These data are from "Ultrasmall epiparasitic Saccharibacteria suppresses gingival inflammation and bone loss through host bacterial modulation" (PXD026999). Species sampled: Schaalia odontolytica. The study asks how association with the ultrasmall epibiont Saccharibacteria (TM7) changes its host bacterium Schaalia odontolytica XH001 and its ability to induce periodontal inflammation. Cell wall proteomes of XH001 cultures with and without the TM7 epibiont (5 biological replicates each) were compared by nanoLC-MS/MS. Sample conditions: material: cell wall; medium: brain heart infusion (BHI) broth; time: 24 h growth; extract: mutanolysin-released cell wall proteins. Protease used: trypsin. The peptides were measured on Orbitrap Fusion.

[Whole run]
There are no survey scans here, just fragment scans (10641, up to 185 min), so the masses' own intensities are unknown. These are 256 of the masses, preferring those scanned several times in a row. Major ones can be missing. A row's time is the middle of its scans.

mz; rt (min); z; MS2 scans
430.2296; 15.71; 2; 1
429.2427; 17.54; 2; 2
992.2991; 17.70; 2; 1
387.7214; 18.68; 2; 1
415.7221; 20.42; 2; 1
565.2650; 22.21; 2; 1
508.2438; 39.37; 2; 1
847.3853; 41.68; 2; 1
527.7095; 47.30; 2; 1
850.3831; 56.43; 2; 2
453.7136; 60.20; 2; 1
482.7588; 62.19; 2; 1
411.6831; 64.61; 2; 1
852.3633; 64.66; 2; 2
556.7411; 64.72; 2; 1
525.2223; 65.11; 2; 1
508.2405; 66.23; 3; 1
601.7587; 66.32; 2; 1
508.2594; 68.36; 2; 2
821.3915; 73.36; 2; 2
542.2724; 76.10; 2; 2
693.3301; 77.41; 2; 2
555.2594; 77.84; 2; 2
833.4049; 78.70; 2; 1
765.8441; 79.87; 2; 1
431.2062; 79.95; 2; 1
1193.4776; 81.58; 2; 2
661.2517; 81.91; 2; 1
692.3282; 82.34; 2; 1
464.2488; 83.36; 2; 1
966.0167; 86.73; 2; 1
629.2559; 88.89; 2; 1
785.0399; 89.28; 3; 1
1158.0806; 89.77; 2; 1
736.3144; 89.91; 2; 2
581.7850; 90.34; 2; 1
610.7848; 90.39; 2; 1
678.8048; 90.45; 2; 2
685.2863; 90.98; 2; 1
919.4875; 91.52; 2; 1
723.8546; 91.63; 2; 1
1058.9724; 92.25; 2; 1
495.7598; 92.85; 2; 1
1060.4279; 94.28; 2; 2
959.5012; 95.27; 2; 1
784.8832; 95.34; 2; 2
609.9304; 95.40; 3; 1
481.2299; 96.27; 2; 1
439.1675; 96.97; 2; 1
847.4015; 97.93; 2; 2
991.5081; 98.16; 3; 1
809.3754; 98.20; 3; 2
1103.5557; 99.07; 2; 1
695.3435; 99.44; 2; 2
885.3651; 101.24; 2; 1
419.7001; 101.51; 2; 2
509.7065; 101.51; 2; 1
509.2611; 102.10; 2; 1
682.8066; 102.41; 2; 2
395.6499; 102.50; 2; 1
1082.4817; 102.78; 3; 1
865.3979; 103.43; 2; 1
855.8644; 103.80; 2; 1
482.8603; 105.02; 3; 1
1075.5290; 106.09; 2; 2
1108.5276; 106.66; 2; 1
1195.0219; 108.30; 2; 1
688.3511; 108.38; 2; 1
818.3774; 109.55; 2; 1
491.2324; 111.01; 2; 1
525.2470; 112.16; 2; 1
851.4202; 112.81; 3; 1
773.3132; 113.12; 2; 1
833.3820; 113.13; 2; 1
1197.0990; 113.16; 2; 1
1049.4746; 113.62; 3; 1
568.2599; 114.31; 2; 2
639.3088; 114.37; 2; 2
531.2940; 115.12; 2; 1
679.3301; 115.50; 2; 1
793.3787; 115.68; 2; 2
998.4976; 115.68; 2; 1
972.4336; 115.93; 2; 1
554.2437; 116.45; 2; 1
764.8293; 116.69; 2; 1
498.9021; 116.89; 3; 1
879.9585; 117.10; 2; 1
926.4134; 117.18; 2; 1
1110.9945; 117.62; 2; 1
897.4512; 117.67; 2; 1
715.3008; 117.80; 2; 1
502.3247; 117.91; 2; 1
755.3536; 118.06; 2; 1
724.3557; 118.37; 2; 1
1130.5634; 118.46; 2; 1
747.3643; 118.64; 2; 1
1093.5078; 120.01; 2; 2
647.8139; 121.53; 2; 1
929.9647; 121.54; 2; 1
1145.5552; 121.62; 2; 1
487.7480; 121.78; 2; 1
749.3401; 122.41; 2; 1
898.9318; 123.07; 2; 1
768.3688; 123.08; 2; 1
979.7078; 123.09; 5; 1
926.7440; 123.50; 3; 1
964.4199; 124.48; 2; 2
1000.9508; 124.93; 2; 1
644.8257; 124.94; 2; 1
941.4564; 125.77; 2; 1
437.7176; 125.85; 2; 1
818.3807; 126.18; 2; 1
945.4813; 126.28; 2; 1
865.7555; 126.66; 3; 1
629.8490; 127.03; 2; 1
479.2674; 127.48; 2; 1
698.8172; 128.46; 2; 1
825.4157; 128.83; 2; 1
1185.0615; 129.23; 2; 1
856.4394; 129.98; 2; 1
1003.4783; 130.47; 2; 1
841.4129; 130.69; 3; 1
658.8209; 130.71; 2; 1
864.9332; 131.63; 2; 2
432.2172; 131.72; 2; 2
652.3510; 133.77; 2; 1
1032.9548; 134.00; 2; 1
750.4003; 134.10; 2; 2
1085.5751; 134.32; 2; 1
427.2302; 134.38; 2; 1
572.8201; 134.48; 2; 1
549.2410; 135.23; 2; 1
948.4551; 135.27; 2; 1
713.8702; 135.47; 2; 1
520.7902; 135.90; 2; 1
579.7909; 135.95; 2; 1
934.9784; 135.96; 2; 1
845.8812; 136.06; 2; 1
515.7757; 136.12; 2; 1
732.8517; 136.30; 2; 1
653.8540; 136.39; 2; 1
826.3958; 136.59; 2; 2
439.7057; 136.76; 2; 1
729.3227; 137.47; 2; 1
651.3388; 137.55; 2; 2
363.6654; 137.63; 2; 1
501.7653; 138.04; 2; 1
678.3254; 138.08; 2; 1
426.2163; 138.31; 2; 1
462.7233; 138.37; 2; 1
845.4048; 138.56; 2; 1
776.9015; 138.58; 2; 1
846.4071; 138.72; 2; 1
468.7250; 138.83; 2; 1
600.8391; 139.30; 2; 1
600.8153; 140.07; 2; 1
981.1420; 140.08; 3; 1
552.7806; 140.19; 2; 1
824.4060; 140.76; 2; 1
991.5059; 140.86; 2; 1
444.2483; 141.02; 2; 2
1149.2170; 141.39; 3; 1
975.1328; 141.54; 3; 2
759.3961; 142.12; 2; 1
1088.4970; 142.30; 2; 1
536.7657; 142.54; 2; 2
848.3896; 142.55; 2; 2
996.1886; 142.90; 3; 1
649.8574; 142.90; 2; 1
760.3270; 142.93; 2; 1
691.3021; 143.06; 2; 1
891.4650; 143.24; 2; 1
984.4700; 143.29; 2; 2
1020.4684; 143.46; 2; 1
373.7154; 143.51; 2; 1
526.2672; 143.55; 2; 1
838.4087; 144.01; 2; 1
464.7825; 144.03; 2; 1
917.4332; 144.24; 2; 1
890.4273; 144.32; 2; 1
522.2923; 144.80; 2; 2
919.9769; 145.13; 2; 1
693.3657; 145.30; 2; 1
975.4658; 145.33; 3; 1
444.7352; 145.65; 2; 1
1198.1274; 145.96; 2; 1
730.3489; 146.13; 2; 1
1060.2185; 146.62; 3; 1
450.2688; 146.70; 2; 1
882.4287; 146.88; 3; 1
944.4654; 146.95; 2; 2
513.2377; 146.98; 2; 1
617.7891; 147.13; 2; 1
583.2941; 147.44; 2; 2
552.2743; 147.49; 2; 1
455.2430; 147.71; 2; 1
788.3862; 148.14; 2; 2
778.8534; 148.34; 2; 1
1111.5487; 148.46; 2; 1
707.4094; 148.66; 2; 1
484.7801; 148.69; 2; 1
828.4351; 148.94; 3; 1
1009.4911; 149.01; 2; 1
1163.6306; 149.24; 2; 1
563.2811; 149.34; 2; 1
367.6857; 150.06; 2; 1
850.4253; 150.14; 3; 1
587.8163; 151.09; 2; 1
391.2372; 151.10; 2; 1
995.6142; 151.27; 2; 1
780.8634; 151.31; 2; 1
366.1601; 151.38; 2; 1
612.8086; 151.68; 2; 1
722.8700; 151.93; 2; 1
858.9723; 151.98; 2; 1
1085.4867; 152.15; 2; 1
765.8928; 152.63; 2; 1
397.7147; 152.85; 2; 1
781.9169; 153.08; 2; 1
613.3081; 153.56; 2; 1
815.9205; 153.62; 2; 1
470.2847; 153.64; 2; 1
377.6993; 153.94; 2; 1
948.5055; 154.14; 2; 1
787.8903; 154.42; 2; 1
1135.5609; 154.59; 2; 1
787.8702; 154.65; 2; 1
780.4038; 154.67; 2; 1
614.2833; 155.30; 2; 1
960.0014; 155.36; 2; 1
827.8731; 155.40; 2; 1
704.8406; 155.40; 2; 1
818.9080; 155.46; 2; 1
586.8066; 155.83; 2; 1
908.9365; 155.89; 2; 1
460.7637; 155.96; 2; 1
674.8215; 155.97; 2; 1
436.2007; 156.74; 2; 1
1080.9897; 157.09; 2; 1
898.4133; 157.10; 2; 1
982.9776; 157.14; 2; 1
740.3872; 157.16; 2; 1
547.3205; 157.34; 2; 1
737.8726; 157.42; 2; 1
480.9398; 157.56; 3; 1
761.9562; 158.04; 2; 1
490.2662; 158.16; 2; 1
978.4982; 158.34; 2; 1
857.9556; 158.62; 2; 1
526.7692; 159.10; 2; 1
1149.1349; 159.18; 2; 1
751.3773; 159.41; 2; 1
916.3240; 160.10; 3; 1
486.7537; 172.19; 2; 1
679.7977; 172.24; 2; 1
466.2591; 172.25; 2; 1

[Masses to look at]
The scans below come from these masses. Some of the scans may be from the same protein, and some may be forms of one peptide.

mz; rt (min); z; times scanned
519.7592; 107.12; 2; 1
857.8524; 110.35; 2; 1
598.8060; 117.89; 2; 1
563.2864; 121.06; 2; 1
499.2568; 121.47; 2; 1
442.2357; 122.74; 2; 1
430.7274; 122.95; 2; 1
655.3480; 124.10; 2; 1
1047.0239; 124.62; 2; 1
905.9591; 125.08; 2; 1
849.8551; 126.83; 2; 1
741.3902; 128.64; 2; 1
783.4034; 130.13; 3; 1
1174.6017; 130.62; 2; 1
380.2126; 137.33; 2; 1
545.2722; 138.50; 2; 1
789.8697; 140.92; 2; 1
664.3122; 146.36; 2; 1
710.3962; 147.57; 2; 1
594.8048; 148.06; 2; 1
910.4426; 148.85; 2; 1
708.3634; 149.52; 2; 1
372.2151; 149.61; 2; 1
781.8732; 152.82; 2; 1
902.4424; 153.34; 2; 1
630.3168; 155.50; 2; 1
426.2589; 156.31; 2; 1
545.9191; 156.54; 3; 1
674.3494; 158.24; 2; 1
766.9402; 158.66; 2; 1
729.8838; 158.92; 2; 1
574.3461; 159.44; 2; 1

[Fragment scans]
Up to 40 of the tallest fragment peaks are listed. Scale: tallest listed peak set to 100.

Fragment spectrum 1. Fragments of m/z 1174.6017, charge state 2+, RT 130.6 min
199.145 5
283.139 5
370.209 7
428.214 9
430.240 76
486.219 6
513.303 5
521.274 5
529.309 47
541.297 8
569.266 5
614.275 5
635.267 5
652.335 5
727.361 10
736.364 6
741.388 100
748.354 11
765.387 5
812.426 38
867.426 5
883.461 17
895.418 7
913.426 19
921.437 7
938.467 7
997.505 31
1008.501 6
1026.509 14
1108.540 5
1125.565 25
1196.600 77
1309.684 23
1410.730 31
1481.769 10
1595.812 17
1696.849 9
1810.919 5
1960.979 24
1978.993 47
Candidate peptides:
  VVGNPANTNATIAQNAAPDVPASR	99%
Fragment matches: [(430.240, "y4"), (529.309, "y5"), (741.388, "y7"), (812.426, "y8"), (883.461, "y9"), (997.505, "y10"), (1125.565, "y11"), (1196.600, "y12"), (1309.684, "y13"), (1410.730, "y14"), (1481.769, "y15"), (1595.812, "y16"), (1696.849, "y17"), (1978.993, "y20"), (199.145, "b2"), (370.209, "b4"), (652.335, "b7"), (867.426, "b9"), (938.467, "b10"), (1108.540, "y11-NH3"), (1960.979, "y20-H2O"), (521.274, "b6-NH3"), (736.364, "b8-NH3"), (921.437, "b10-NH3"), (283.139, "int NPA"), (569.266, "int PANTNA")]

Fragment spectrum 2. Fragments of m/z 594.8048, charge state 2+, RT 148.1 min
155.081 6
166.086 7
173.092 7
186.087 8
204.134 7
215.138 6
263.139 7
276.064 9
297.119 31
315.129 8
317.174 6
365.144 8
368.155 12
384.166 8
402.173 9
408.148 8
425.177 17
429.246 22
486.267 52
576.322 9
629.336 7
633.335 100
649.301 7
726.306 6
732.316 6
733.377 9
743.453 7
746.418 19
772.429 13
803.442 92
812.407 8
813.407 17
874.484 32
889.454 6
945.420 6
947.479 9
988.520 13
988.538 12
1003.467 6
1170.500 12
Candidate peptides:
  EANAGIFGPQGK	99%
Fragment matches: [(204.134, "y2"), (429.246, "y4"), (486.267, "y5"), (633.335, "y6"), (317.174, "y6++"), (746.418, "y7"), (803.442, "y8"), (874.484, "y9"), (988.520, "y10"), (315.129, "b3"), (297.119, "b3-H2O"), (368.155, "b4-H2O"), (425.177, "b5-H2O"), (173.092, "a2"), (155.081, "int GP"), (186.087, "int AN")]

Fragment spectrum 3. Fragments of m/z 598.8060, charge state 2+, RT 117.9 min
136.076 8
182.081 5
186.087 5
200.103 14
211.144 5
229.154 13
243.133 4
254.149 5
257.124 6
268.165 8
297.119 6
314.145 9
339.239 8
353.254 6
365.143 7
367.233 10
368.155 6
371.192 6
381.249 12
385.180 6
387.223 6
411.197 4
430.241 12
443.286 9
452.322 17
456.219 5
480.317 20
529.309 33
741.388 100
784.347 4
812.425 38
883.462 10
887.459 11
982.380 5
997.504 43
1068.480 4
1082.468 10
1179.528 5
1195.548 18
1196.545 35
Compared with scan 1, the neutral mass is about 1151.59 Da lighter. Recurring here: scan 1's y4, y5, y7, y8, y9 and y10.
Candidate peptides:
  AQNAAPDVPASR	99%
Fragment matches: [(430.241, "y4"), (529.309, "y5"), (741.388, "y7"), (812.425, "y8"), (883.462, "y9"), (997.504, "y10"), (200.103, "b2"), (314.145, "b3"), (385.180, "b4"), (456.219, "b5"), (297.119, "b3-NH3"), (368.155, "b4-NH3"), (186.087, "int NA"), (257.124, "int NAA"), (268.165, "int VPA")]

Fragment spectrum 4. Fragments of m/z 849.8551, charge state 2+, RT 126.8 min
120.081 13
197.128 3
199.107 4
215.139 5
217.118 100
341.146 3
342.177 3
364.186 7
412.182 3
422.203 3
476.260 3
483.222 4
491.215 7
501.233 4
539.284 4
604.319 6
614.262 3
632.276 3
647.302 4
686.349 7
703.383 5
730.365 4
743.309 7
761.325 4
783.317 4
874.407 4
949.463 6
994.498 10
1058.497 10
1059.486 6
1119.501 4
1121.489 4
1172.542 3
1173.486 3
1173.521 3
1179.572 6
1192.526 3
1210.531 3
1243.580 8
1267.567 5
Candidate peptides:
  AAEGTAMELDDC(cam)AFPT	90%
Fragment matches: [(217.118, "y2"), (364.186, "y3"), (501.233, "b6"), (632.276, "b7"), (761.325, "b8"), (874.407, "b9"), (199.107, "y2-H2O"), (412.182, "b5-H2O"), (483.222, "b6-H2O"), (614.262, "b7-H2O"), (743.309, "b8-H2O"), (120.081, "immonium F")]

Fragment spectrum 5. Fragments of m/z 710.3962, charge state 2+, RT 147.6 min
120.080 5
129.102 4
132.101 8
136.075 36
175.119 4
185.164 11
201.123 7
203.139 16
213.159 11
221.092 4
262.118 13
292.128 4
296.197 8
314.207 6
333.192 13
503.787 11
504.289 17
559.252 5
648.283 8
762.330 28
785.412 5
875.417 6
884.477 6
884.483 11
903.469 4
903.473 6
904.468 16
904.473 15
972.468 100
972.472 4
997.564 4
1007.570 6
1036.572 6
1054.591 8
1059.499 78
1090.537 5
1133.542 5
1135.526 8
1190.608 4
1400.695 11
Candidate peptides:
  IVTVTGAAGNIGYAL	99%
Fragment matches: [(132.101, "y1"), (203.139, "y2"), (213.159, "b2"), (314.207, "b3"), (884.483, "b10"), (997.564, "b11"), (1054.591, "b12"), (1190.608, "y13-NH3"), (296.197, "b3-H2O"), (1036.572, "b12-H2O"), (185.164, "a2"), (292.128, "int GYA"), (136.075, "immonium Y")]

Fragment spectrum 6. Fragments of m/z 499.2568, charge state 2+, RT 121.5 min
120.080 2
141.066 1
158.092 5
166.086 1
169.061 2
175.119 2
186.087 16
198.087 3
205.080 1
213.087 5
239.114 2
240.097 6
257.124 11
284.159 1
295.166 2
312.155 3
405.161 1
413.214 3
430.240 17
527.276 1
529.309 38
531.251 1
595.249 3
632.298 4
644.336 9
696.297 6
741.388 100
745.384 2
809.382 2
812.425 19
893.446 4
Against scan 3, the neutral mass is about 199.10 Da lighter. The peaks in common include scan 3's y4, y5, y7 and y8. Shifted by that mass: scan 3's b4 to 186.087 (b2 here), b5 to 257.124 (b3 here).
Candidate peptides:
  NAAPDVPASR	99%
Fragment matches: [(175.119, "y1"), (430.240, "y4"), (529.309, "y5"), (644.336, "y6"), (741.388, "y7"), (812.425, "y8"), (186.087, "b2"), (257.124, "b3"), (413.214, "y4-NH3"), (169.061, "b2-NH3"), (239.114, "b3-H2O"), (240.097, "b3-NH3"), (158.092, "a2"), (213.087, "int PD"), (312.155, "int PDV")]

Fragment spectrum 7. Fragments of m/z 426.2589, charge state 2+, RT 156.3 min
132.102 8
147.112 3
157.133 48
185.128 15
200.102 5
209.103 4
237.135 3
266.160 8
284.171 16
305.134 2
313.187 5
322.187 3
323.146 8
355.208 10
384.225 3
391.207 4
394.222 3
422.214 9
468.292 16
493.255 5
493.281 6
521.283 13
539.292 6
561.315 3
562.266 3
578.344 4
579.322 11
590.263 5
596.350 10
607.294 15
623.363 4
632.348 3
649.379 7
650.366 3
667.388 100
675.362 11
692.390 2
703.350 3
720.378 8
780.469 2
Candidate peptides:
  AIAQLAHK	99%
Fragment matches: [(147.112, "y1"), (284.171, "y2"), (355.208, "y3"), (468.292, "y4"), (596.350, "y5"), (667.388, "y6"), (780.469, "y7"), (185.128, "b2"), (384.225, "b4"), (266.160, "y2-H2O"), (579.322, "y5-NH3"), (650.366, "y6-NH3"), (157.133, "a2"), (200.102, "int AQ"), (209.103, "int AH"), (313.187, "int IAQ"), (322.187, "int LAH")]

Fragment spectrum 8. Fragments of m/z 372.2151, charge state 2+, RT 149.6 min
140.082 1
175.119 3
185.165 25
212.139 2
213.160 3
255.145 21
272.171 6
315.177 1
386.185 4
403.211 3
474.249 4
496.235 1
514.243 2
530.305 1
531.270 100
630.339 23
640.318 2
Candidate peptides:
  LVGAMPR	99%
Fragment matches: [(175.119, "y1"), (272.171, "y2"), (403.211, "y3"), (474.249, "y4"), (531.270, "y5"), (630.339, "y6"), (213.160, "b2"), (255.145, "y2-NH3"), (386.185, "y3-NH3"), (514.243, "y5-NH3"), (185.165, "a2")]

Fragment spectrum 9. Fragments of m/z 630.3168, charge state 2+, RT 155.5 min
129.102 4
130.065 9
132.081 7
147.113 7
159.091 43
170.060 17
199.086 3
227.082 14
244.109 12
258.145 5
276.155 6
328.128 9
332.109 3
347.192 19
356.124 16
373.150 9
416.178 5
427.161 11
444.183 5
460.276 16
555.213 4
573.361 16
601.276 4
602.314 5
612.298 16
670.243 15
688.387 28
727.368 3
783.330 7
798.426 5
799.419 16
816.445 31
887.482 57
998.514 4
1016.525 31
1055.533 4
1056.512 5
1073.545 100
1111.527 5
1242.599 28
Candidate peptides:
  WGEAQDLLAEK	99%
Fragment matches: [(147.113, "y1"), (276.155, "y2"), (347.192, "y3"), (460.276, "y4"), (573.361, "y5"), (688.387, "y6"), (816.445, "y7"), (887.482, "y8"), (1016.525, "y9"), (1073.545, "y10"), (244.109, "b2"), (373.150, "b3"), (444.183, "b4"), (129.102, "y1-H2O"), (258.145, "y2-H2O"), (799.419, "y7-NH3"), (998.514, "y9-H2O"), (1055.533, "y10-H2O"), (1056.512, "y10-NH3"), (670.243, "b6-NH3"), (783.330, "b7-NH3"), (159.091, "immonium W")]

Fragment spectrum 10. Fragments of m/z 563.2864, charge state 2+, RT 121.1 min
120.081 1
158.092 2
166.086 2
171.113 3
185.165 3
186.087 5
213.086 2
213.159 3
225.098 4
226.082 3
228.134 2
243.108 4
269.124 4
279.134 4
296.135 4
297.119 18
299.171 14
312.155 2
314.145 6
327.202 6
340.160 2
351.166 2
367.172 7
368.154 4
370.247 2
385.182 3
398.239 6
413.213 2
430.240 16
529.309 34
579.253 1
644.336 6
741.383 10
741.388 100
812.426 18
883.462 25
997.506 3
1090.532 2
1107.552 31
Compared with scan 3, the neutral mass is about 71.04 Da lighter. The peaks in common include scan 3's y4, y5, y7, y8, y9 and y10. Shifted by that mass: scan 3's b3 to 243.108 (b2 here), b4 to 314.145 (b3 here), b5 to 385.182 (b4 here).
Candidate peptides:
  QNAAPDVPASR	99%
Fragment matches: [(430.240, "y4"), (529.309, "y5"), (644.336, "y6"), (741.388, "y7"), (812.426, "y8"), (883.462, "y9"), (997.506, "y10"), (243.108, "b2"), (314.145, "b3"), (385.182, "b4"), (158.092, "y1-NH3"), (413.213, "y4-NH3"), (225.098, "b2-H2O"), (226.082, "b2-NH3"), (296.135, "b3-H2O"), (297.119, "b3-NH3"), (367.172, "b4-H2O"), (368.154, "b4-NH3"), (579.253, "b6-H2O"), (186.087, "int NA"), (213.086, "int PD"), (312.155, "int PDV")]

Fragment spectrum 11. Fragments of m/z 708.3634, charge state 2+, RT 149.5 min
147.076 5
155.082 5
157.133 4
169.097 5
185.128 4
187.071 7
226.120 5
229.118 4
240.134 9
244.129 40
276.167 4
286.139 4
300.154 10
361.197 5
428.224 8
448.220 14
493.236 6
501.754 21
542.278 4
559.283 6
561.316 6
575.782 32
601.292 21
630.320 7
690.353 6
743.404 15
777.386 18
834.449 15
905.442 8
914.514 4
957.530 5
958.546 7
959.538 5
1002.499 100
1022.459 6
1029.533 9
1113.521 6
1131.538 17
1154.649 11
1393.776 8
Candidate peptides:
  ADLLEANAGIFGPQ	90%
Fragment matches: [(147.076, "y1"), (244.129, "y2"), (448.220, "y4"), (187.071, "b2"), (300.154, "b3"), (542.278, "b5"), (226.120, "y2-H2O"), (601.292, "y6-NH3")]

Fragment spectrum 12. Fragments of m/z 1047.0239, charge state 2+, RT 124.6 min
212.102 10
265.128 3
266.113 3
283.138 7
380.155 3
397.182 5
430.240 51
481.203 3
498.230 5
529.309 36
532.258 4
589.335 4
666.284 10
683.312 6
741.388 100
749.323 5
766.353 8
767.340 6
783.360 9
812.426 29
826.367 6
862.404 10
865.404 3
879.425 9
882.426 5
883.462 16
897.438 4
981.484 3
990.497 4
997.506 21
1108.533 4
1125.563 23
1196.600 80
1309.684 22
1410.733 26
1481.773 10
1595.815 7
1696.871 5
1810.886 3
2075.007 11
Against scan 1, the neutral mass is about 255.16 Da lighter. Recurring here: that scan's y10, y11, y12, y13, y14, y15, y16 and y17. Moved by the same mass: scan 1's b7 to 397.182 (b4 here), b10 to 683.312 (b7 here).
Candidate peptides:
  NPANTNATIAQNAAPDVPASR	99%
Fragment matches: [(430.240, "y4"), (529.309, "y5"), (741.388, "y7"), (812.426, "y8"), (883.462, "y9"), (997.506, "y10"), (1125.563, "y11"), (1196.600, "y12"), (1309.684, "y13"), (1410.733, "y14"), (1481.773, "y15"), (1595.815, "y16"), (1696.871, "y17"), (1810.886, "y18"), (212.102, "b2"), (283.138, "b3"), (397.182, "b4"), (498.230, "b5"), (683.312, "b7"), (897.438, "b9"), (1108.533, "y11-NH3"), (981.484, "y20-NH3++"), (265.128, "b3-H2O"), (266.113, "b3-NH3"), (380.155, "b4-NH3"), (481.203, "b5-NH3"), (666.284, "b7-NH3"), (766.353, "b8-H2O"), (879.425, "b9-H2O")]

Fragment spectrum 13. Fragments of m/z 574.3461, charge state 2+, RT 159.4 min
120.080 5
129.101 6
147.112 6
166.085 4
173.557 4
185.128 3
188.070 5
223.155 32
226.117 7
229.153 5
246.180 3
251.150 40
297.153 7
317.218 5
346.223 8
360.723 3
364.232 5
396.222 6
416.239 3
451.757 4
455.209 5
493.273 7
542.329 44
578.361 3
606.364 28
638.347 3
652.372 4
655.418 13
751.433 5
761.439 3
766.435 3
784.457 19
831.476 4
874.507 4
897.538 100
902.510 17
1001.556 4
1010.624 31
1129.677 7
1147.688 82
Candidate peptides:
  HLLEIPQAVK	99%
Fragment matches: [(147.112, "y1"), (246.180, "y2"), (317.218, "y3"), (542.329, "y5"), (655.418, "y6"), (784.457, "y7"), (897.538, "y8"), (1010.624, "y9"), (251.150, "b2"), (364.232, "b3"), (493.273, "b4"), (606.364, "b5"), (831.476, "b7"), (416.239, "b7++"), (902.510, "b8"), (451.757, "b8++"), (129.101, "y1-H2O"), (229.153, "y2-NH3"), (766.435, "y7-H2O"), (346.223, "b3-H2O"), (223.155, "a2"), (578.361, "a5"), (1147.688, "parent"), (226.117, "int PQ"), (297.153, "int PQA"), (396.222, "int PQAV")]

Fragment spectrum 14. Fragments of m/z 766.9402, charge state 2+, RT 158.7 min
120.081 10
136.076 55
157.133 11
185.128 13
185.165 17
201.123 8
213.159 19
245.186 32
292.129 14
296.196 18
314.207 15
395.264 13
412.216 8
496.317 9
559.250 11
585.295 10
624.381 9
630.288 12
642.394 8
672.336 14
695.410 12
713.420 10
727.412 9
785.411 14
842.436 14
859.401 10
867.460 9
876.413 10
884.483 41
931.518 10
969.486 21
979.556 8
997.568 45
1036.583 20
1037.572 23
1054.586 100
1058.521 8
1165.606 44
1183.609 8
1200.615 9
Against scan 5, the neutral mass is about 113.09 Da heavier. Shared peaks include scan 5's b2, b3, b10, b11 and b12. Shifted by that mass: scan 5's y1 to 245.186 (y2 here).
Candidate peptides:
  IVTVTGAAGNIGYALL	99%
Fragment matches: [(245.186, "y2"), (213.159, "b2"), (314.207, "b3"), (713.420, "b8"), (884.483, "b10"), (997.568, "b11"), (1054.586, "b12"), (296.196, "b3-H2O"), (395.264, "b4-H2O"), (496.317, "b5-H2O"), (695.410, "b8-H2O"), (867.460, "b10-NH3"), (979.556, "b11-H2O"), (1036.583, "b12-H2O"), (1200.615, "b13-NH3"), (185.165, "a2"), (157.133, "int AL-CO"), (185.128, "int AL"), (201.123, "int VT"), (292.129, "int GYA"), (136.076, "immonium Y")]

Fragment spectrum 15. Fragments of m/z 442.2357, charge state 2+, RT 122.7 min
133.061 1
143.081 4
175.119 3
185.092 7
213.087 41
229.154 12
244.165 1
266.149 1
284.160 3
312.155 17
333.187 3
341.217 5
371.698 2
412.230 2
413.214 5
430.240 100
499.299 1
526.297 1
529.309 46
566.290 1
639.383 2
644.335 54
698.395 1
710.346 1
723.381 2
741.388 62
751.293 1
Against scan 6, the neutral mass is about 114.04 Da lighter. Recurring here: that scan's y1, y4, y5, y6 and y7. Moved by the same mass: scan 6's b3 to 143.081 (b2 here).
Candidate peptides:
  AAPDVPASR	99%
Fragment matches: [(175.119, "y1"), (333.187, "y3"), (430.240, "y4"), (529.309, "y5"), (644.335, "y6"), (741.388, "y7"), (143.081, "b2"), (412.230, "y4-H2O"), (413.214, "y4-NH3"), (723.381, "y7-H2O"), (185.092, "int PD-CO"), (213.087, "int PD"), (312.155, "int PDV")]

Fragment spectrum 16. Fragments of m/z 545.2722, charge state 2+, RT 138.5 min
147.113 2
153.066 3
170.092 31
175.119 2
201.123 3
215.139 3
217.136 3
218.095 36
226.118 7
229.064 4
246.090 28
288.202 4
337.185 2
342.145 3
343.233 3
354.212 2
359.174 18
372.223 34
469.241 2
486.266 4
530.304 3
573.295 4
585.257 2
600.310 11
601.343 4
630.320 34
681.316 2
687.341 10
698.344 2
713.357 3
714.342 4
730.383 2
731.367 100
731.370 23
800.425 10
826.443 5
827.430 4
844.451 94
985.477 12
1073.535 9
Candidate peptides:
  NMITGSNPQK	99%
Fragment matches: [(147.113, "y1"), (372.223, "y3"), (486.266, "y4"), (573.295, "y5"), (630.320, "y6"), (731.367, "y7"), (844.451, "y8"), (246.090, "b2"), (359.174, "b3"), (354.212, "y3-H2O"), (469.241, "y4-NH3"), (713.357, "y7-H2O"), (714.342, "y7-NH3"), (826.443, "y8-H2O"), (827.430, "y8-NH3"), (229.064, "b2-NH3"), (342.145, "b3-NH3"), (218.095, "a2"), (215.139, "int IT"), (226.118, "int PQ")]

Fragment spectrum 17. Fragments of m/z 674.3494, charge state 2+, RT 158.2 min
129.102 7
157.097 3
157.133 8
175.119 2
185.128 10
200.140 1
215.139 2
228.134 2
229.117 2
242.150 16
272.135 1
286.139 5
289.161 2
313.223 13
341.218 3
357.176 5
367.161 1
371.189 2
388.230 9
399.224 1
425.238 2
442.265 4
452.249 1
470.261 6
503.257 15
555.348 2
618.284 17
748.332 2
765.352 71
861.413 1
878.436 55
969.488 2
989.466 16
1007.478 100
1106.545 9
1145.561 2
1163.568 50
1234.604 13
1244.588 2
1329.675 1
Candidate peptides:
  LAGVEIFDDVNR	99%
Fragment matches: [(175.119, "y1"), (289.161, "y2"), (388.230, "y3"), (503.257, "y4"), (618.284, "y5"), (765.352, "y6"), (878.436, "y7"), (1007.478, "y8"), (1106.545, "y9"), (1163.568, "y10"), (1234.604, "y11"), (185.128, "b2"), (242.150, "b3"), (341.218, "b4"), (470.261, "b5"), (272.135, "y2-NH3"), (748.332, "y6-NH3"), (861.413, "y7-NH3"), (989.466, "y8-H2O"), (1145.561, "y10-H2O"), (452.249, "b5-H2O"), (157.133, "a2"), (313.223, "a4"), (442.265, "a5"), (129.102, "int GV-CO"), (157.097, "int GV"), (228.134, "int AGV"), (229.117, "int VE"), (286.139, "int GVE"), (357.176, "int AGVE"), (399.224, "int GVEI")]

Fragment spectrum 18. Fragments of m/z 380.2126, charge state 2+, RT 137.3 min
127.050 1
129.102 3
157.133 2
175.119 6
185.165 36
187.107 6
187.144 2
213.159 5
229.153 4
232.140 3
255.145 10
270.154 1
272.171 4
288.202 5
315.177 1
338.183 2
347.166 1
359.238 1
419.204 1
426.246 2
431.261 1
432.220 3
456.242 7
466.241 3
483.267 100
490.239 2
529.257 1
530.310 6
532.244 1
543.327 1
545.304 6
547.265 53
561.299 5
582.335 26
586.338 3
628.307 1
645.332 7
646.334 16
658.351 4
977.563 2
Against scan 8, the neutral mass is about 16.00 Da heavier. Shared peaks include that scan's b2, y1 and y2. Shifted by that mass: scan 8's y3 to 419.204, y4 to 490.239, y5 to 547.265, y6 to 646.334.
Candidate peptides:
  LVGAM(ox)PR	99%
Fragment matches: [(175.119, "y1"), (272.171, "y2"), (419.204, "y3"), (490.239, "y4"), (547.265, "y5"), (646.334, "y6"), (213.159, "b2"), (255.145, "y2-NH3"), (426.246, "y4-CH4SO"), (483.267, "y5-CH4SO"), (582.335, "y6-CH4SO"), (185.165, "a2")]

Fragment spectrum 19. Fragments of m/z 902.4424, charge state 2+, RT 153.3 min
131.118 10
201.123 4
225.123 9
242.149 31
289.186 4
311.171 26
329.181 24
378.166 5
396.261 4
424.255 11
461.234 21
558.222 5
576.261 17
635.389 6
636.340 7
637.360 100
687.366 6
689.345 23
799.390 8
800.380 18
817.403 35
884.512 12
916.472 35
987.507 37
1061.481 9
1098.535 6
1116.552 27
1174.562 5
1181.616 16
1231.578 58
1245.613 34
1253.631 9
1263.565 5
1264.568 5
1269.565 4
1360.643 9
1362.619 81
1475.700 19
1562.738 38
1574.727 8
Candidate peptides:
  LQSIMDEAVQLDGDAAK	99%
Fragment matches: [(289.186, "y3"), (461.234, "y5"), (576.261, "y6"), (689.345, "y7"), (817.403, "y8"), (916.472, "y9"), (987.507, "y10"), (1116.552, "y11"), (1231.578, "y12"), (1362.619, "y13"), (1475.700, "y14"), (1562.738, "y15"), (242.149, "b2"), (329.181, "b3"), (201.123, "y2-NH3"), (799.390, "y8-H2O"), (800.380, "y8-NH3"), (225.123, "b2-NH3"), (311.171, "b3-H2O"), (424.255, "b4-H2O")]

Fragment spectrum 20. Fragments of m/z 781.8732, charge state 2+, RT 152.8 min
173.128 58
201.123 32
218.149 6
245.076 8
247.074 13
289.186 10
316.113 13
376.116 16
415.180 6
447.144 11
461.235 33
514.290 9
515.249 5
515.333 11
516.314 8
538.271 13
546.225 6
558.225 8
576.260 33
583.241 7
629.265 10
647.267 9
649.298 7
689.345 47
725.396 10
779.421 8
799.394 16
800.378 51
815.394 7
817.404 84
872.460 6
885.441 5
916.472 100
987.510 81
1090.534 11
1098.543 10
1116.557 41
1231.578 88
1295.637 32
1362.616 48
Compared with scan 19, the neutral mass is about 241.14 Da lighter. Recurring here: that scan's y6, y7, y8, y9, y10, y11, y12 and y13.
Candidate peptides:
  SIMDEAVQLDGDAAK	99%
Fragment matches: [(218.149, "y2"), (289.186, "y3"), (461.235, "y5"), (576.260, "y6"), (689.345, "y7"), (817.404, "y8"), (916.472, "y9"), (987.510, "y10"), (1116.557, "y11"), (1231.578, "y12"), (1362.616, "y13"), (201.123, "b2"), (647.267, "b6"), (799.394, "y8-H2O"), (800.378, "y8-NH3"), (1098.543, "y11-H2O"), (558.225, "b5-H2O"), (629.265, "b6-H2O"), (173.128, "a2"), (245.076, "int DE"), (247.074, "int MD"), (316.113, "int DEA"), (376.116, "int MDE"), (415.180, "int DEAV")]

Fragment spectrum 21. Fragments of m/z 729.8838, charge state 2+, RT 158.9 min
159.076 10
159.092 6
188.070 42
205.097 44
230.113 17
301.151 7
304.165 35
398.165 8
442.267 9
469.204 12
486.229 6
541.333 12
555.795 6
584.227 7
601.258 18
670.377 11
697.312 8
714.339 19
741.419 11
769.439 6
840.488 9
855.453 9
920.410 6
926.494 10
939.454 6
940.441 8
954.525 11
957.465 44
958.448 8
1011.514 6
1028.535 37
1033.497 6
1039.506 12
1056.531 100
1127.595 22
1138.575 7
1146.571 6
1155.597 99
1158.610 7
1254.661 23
Candidate peptides:
  TGAANADIKDVVVW	99%
Fragment matches: [(205.097, "y1"), (304.165, "y2"), (1158.610, "y10"), (159.076, "b2"), (230.113, "b3"), (301.151, "b4"), (486.229, "b6"), (601.258, "b7"), (714.339, "b8"), (957.465, "b10"), (1056.531, "b11"), (1155.597, "b12"), (1254.661, "b13"), (840.488, "y7-H2O"), (398.165, "b5-NH3"), (469.204, "b6-NH3"), (584.227, "b7-NH3"), (697.312, "b8-NH3"), (939.454, "b10-H2O"), (940.441, "b10-NH3"), (1039.506, "b11-NH3"), (1138.575, "b12-NH3"), (1028.535, "a11"), (442.267, "int KDVV"), (159.092, "immonium W")]

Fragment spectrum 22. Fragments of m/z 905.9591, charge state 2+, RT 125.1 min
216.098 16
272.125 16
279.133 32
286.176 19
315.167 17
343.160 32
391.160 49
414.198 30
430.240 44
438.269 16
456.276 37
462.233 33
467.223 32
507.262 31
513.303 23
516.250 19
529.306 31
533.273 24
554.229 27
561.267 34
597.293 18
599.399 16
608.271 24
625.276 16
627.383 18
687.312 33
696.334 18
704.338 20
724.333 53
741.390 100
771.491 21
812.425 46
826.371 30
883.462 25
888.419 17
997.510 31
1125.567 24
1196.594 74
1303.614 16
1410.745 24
Against scan 12, the neutral mass is about 282.13 Da lighter. Recurring here: scan 12's y5, y7, y8, y9, y10, y11, y12 and y14. Shifted by that mass: that scan's b5 to 216.098 (b2 here).
Candidate peptides:
  NTNATIAQNAAPDVPASR	99%
Fragment matches: [(430.240, "y4"), (529.306, "y5"), (741.390, "y7"), (812.425, "y8"), (883.462, "y9"), (997.510, "y10"), (1125.567, "y11"), (1196.594, "y12"), (1410.745, "y14"), (216.098, "b2"), (597.293, "b6-H2O"), (286.176, "int ATI")]

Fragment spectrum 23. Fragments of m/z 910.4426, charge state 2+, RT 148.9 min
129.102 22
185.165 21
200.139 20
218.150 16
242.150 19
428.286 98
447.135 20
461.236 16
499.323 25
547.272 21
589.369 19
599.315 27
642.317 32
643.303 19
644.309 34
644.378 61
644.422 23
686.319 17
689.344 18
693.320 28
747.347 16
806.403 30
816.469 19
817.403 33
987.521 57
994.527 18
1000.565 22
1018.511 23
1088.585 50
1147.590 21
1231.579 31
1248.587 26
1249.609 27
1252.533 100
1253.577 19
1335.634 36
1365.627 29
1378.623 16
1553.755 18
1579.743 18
Relative to scan 19, the neutral mass is about 16.00 Da heavier. Shared peaks include scan 19's b2, y5, y7, y8, y10 and y12. Shifted by that mass: that scan's y13 to 1378.623.
Candidate peptides:
  LQSIM(ox)DEAVQLDGDAAK	99%
Fragment matches: [(218.150, "y2"), (461.236, "y5"), (689.344, "y7"), (817.403, "y8"), (987.521, "y10"), (1231.579, "y12"), (1378.623, "y13"), (242.150, "b2"), (129.102, "y1-H2O"), (200.139, "y2-H2O"), (686.319, "b6-H2O")]

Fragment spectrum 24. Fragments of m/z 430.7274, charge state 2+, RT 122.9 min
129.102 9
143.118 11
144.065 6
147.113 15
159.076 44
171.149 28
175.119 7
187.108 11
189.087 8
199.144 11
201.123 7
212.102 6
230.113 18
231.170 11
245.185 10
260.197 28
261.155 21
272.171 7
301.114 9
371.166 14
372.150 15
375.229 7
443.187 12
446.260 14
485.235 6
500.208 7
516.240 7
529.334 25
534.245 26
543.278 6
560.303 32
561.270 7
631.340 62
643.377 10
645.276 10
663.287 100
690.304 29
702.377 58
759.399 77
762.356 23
Relative to scan 21, this peptide measures about 598.31 Da lighter. The peaks in common include scan 21's b2 and b3. Moved by the same mass: scan 21's y10 to 560.303 (y5 here).
Candidate peptides:
  TGAANADIK	99%
Fragment matches: [(147.113, "y1"), (260.197, "y2"), (446.260, "y4"), (560.303, "y5"), (631.340, "y6"), (702.377, "y7"), (759.399, "y8"), (159.076, "b2"), (230.113, "b3"), (129.102, "y1-H2O"), (543.278, "y5-NH3"), (212.102, "b3-H2O"), (301.114, "int NAD"), (372.150, "int ANAD")]

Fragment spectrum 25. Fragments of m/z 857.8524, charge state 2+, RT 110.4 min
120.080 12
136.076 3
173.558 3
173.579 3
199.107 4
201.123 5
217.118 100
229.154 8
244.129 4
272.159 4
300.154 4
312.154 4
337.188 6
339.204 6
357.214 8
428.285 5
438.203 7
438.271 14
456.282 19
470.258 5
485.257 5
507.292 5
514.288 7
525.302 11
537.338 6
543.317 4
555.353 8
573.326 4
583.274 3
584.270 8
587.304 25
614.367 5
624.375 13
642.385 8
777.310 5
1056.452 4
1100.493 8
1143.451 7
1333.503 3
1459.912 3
Candidate peptides:
  AAEGTAM(ox)ELDDC(cam)AFPT	60%
Fragment matches: [(217.118, "y2"), (777.310, "b8"), (199.107, "y2-H2O"), (584.270, "b7-CH4SO"), (1056.452, "b11-CH4SO"), (1333.503, "b13-H2O"), (244.129, "a3"), (120.080, "immonium F")]

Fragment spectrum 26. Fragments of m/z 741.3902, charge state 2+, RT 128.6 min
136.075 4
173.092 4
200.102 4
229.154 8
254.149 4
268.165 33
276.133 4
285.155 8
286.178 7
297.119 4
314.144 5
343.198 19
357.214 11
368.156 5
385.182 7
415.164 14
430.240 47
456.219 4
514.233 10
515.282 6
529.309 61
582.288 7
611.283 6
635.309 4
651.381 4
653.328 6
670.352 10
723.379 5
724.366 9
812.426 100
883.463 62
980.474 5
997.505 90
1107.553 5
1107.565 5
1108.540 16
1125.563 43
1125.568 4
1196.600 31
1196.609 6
Compared with scan 3, the neutral mass is about 285.17 Da heavier. Recurring here: scan 3's y4, y5, y8, y9 and y10. Shifted by that mass: that scan's b4 to 670.352 (b7 here).
Candidate peptides:
  ATIAQNAAPDVPASR	99%
Fragment matches: [(430.240, "y4"), (529.309, "y5"), (812.426, "y8"), (883.463, "y9"), (997.505, "y10"), (1125.563, "y11"), (1196.600, "y12"), (173.092, "b2"), (286.178, "b3"), (357.214, "b4"), (670.352, "b7"), (980.474, "y10-NH3"), (1107.553, "y11-H2O"), (1108.540, "y11-NH3"), (268.165, "b3-H2O"), (582.288, "b6-NH3"), (653.328, "b7-NH3"), (723.379, "b8-H2O"), (724.366, "b8-NH3"), (200.102, "int AQ"), (314.144, "int AQN"), (385.182, "int AQNA")]

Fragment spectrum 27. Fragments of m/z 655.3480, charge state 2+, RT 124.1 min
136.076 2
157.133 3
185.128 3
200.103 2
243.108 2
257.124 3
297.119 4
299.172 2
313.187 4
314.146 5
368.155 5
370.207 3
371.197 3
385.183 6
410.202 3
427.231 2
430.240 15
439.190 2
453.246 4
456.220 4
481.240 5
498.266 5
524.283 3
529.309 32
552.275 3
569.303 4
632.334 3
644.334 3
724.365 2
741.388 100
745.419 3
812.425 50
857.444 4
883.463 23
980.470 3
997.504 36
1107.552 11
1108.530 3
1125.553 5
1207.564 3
Against scan 3, the neutral mass is about 113.08 Da heavier. Recurring here: that scan's y4, y5, y7, y8, y9 and y10. Shifted by that mass: that scan's b2 to 313.187 (b3 here), b3 to 427.231 (b4 here), b4 to 498.266 (b5 here), b5 to 569.303 (b6 here).
Candidate peptides:
  IAQNAAPDVPASR	99%
Fragment matches: [(430.240, "y4"), (529.309, "y5"), (644.334, "y6"), (741.388, "y7"), (371.197, "y7++"), (812.425, "y8"), (883.463, "y9"), (997.504, "y10"), (1125.553, "y11"), (185.128, "b2"), (313.187, "b3"), (427.231, "b4"), (498.266, "b5"), (569.303, "b6"), (724.365, "y7-NH3"), (980.470, "y10-NH3"), (1107.552, "y11-H2O"), (1108.530, "y11-NH3"), (410.202, "b4-NH3"), (481.240, "b5-NH3"), (552.275, "b6-NH3"), (157.133, "a2"), (200.103, "int AQ"), (243.108, "int QN"), (257.124, "int NAA"), (314.146, "int AQN"), (385.183, "int AQNA")]

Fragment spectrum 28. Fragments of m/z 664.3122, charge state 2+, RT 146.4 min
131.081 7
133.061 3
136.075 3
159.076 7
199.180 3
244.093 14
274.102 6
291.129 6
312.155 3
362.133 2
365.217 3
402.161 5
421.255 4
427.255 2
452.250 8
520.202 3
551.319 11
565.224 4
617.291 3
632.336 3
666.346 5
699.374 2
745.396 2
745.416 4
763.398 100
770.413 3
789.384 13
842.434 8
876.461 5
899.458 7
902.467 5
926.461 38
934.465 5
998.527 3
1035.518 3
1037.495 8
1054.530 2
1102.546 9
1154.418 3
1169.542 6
Candidate peptides:
  SADQYPDVSFAK	99%
Fragment matches: [(365.217, "y3"), (452.250, "y4"), (551.319, "y5"), (666.346, "y6"), (763.398, "y7"), (926.461, "y8"), (1169.542, "y10"), (159.076, "b2"), (274.102, "b3"), (402.161, "b4"), (565.224, "b5"), (1037.495, "y9-NH3"), (131.081, "a2"), (244.093, "int DQ"), (312.155, "int PDV"), (617.291, "int PDVSFA"), (136.075, "immonium Y")]

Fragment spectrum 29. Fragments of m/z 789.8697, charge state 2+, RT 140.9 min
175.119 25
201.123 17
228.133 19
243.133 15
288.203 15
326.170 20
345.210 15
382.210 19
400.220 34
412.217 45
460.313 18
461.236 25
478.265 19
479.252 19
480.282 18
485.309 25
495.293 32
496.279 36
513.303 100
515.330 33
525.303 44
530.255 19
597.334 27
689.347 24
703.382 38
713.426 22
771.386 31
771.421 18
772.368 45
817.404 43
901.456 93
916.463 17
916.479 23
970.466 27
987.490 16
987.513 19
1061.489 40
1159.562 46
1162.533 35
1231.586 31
Relative to scan 20, the neutral mass is about 15.99 Da heavier. The peaks in common include that scan's b2, y5, y7, y8, y9, y10 and y12.
Candidate peptides:
  SIM(ox)DEAVQLDGDAAK	99%
Fragment matches: [(461.236, "y5"), (689.347, "y7"), (817.404, "y8"), (916.479, "y9"), (987.513, "y10"), (1231.586, "y12"), (201.123, "b2")]

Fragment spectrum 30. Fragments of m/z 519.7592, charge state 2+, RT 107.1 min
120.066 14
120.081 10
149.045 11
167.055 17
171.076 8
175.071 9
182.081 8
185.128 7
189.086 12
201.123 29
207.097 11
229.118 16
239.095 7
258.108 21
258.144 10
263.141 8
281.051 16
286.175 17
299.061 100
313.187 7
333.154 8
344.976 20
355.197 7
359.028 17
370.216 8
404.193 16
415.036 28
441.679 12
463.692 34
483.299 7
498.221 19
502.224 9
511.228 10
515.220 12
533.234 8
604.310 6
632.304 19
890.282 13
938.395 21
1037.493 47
Candidate peptides:
  VEGFQAISST	80%
Fragment matches: [(120.066, "y1"), (207.097, "y2"), (229.118, "b2"), (632.304, "b6"), (189.086, "y2-H2O"), (201.123, "a2"), (258.144, "a3"), (604.310, "a6"), (120.081, "immonium F")]

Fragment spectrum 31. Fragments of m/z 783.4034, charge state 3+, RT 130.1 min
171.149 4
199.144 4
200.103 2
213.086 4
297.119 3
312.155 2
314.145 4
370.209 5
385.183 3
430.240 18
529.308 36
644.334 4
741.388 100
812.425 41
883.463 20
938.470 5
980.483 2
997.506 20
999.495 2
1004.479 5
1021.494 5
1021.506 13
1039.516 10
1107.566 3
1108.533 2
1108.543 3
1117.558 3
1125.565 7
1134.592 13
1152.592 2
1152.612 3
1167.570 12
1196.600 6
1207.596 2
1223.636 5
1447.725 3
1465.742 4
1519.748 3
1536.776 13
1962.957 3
Same neutral mass as scan 1, at another charge and at about the same time. Recurring here: scan 1's y4, y5, y7, y8, y9, y10, y11 and y12.
Candidate peptides:
  VVGNPANTNATIAQNAAPDVPASR	99%
Fragment matches: [(430.240, "y4"), (529.308, "y5"), (644.334, "y6"), (741.388, "y7"), (812.425, "y8"), (883.463, "y9"), (997.506, "y10"), (1125.565, "y11"), (1196.600, "y12"), (199.144, "b2"), (370.209, "b4"), (938.470, "b10"), (1039.516, "b11"), (1152.592, "b12"), (1223.636, "b13"), (1465.742, "b15"), (1536.776, "b16"), (980.483, "y10-NH3"), (1108.543, "y11-NH3"), (1021.506, "b11-H2O"), (1134.592, "b12-H2O"), (1447.725, "b15-H2O"), (1519.748, "b16-NH3"), (171.149, "a2"), (200.103, "int AQ"), (213.086, "int PD"), (312.155, "int PDV"), (314.145, "int AQN"), (385.183, "int AQNA")]

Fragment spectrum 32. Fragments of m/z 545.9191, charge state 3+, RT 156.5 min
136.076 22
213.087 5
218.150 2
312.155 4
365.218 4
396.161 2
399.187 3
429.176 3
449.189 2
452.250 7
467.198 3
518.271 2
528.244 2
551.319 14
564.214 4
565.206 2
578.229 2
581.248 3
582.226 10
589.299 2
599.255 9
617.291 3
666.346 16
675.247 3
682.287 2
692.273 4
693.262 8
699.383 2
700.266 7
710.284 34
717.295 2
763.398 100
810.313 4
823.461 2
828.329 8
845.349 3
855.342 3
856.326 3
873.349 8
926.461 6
Against scan 28, this peptide measures about 308.13 Da heavier. Shared peaks include that scan's y3, y4, y5, y6, y7 and y8. Shifted by that mass: scan 28's b2 to 467.198 (b5 here), b3 to 582.226 (b6 here), b4 to 710.284 (b7 here), b5 to 873.349 (b8 here).
Candidate peptides:
  GNHSADQYPDVSFAK	99%
Fragment matches: [(218.150, "y2"), (365.218, "y3"), (452.250, "y4"), (551.319, "y5"), (666.346, "y6"), (763.398, "y7"), (926.461, "y8"), (396.161, "b4"), (467.198, "b5"), (582.226, "b6"), (710.284, "b7"), (873.349, "b8"), (449.189, "b5-H2O"), (564.214, "b6-H2O"), (692.273, "b7-H2O"), (693.262, "b7-NH3"), (855.342, "b8-H2O"), (856.326, "b8-NH3"), (682.287, "a7"), (845.349, "a8"), (213.087, "int PD"), (312.155, "int PDV"), (399.187, "int PDVS"), (617.291, "int PDVSFA"), (136.076, "immonium Y")]

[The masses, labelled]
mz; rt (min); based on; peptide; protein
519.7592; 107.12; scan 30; VEGFQAISST (uncertain); ABC transporter substrate-binding protein (A0A0V8S091), if the peptide is right
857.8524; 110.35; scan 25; AAEGTAM(ox)ELDDC(cam)AFPT (uncertain); mdh, if the peptide is right
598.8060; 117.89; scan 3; AQNAAPDVPASR; mdh
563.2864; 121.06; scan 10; QNAAPDVPASR; mdh
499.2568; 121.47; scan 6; NAAPDVPASR; mdh
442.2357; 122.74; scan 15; AAPDVPASR; mdh
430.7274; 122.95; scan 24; TGAANADIK; mdh
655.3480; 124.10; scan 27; IAQNAAPDVPASR; mdh
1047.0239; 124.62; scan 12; NPANTNATIAQNAAPDVPASR; mdh
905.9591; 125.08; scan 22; NTNATIAQNAAPDVPASR; mdh
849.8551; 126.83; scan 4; AAEGTAMELDDC(cam)AFPT; mdh
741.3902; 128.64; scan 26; ATIAQNAAPDVPASR; mdh
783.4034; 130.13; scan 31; VVGNPANTNATIAQNAAPDVPASR; mdh
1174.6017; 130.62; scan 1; VVGNPANTNATIAQNAAPDVPASR; mdh
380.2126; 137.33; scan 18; LVGAM(ox)PR; mdh
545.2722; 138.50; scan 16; NMITGSNPQK; ABC transporter substrate-binding protein (A0A0V8S091)
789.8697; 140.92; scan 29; SIM(ox)DEAVQLDGDAAK; ABC transporter substrate-binding protein (A0A0V8S091)
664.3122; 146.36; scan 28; SADQYPDVSFAK; mdh
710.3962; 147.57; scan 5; IVTVTGAAGNIGYAL; mdh
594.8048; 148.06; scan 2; EANAGIFGPQGK; mdh
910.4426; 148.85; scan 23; LQSIM(ox)DEAVQLDGDAAK; ABC transporter substrate-binding protein (A0A0V8S091)
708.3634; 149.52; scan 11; ADLLEANAGIFGPQ; mdh
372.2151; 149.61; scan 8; LVGAMPR; mdh
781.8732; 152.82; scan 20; SIMDEAVQLDGDAAK; ABC transporter substrate-binding protein (A0A0V8S091)
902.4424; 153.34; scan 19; LQSIMDEAVQLDGDAAK; ABC transporter substrate-binding protein (A0A0V8S091)
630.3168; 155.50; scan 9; WGEAQDLLAEK; ABC transporter substrate-binding protein (A0A0V8S091)
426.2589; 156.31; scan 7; AIAQLAHK; mdh
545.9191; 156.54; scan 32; GNHSADQYPDVSFAK; mdh
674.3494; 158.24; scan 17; LAGVEIFDDVNR; mdh
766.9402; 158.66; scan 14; IVTVTGAAGNIGYALL; mdh
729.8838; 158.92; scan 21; TGAANADIKDVVVW; mdh
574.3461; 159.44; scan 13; HLLEIPQAVK; mdh

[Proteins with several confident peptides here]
- Scans 1, 2, 3, 4, 5, 6, 7, 8, 10, 11, 12, 13, 14, 15, 17, 18, 21, 22, 24, 26, 27, 28, 31 and 32: 22 peptides of Malate dehydrogenase (mdh, A0A0V8RY54). These scans cover residues 6-21, 39-76, 86-92, 99-114, 128-151 and 163-199 of its 329 residues. Scan 25 may belong here too.
- Scans 9, 16, 19, 20, 23 and 29: 4 peptides of ABC transporter substrate-binding protein (APY09_04640, A0A0V8S091). These scans cover residues 456-472, 475-485 and 495-504 of its 524 residues. Scan 30 may belong here too.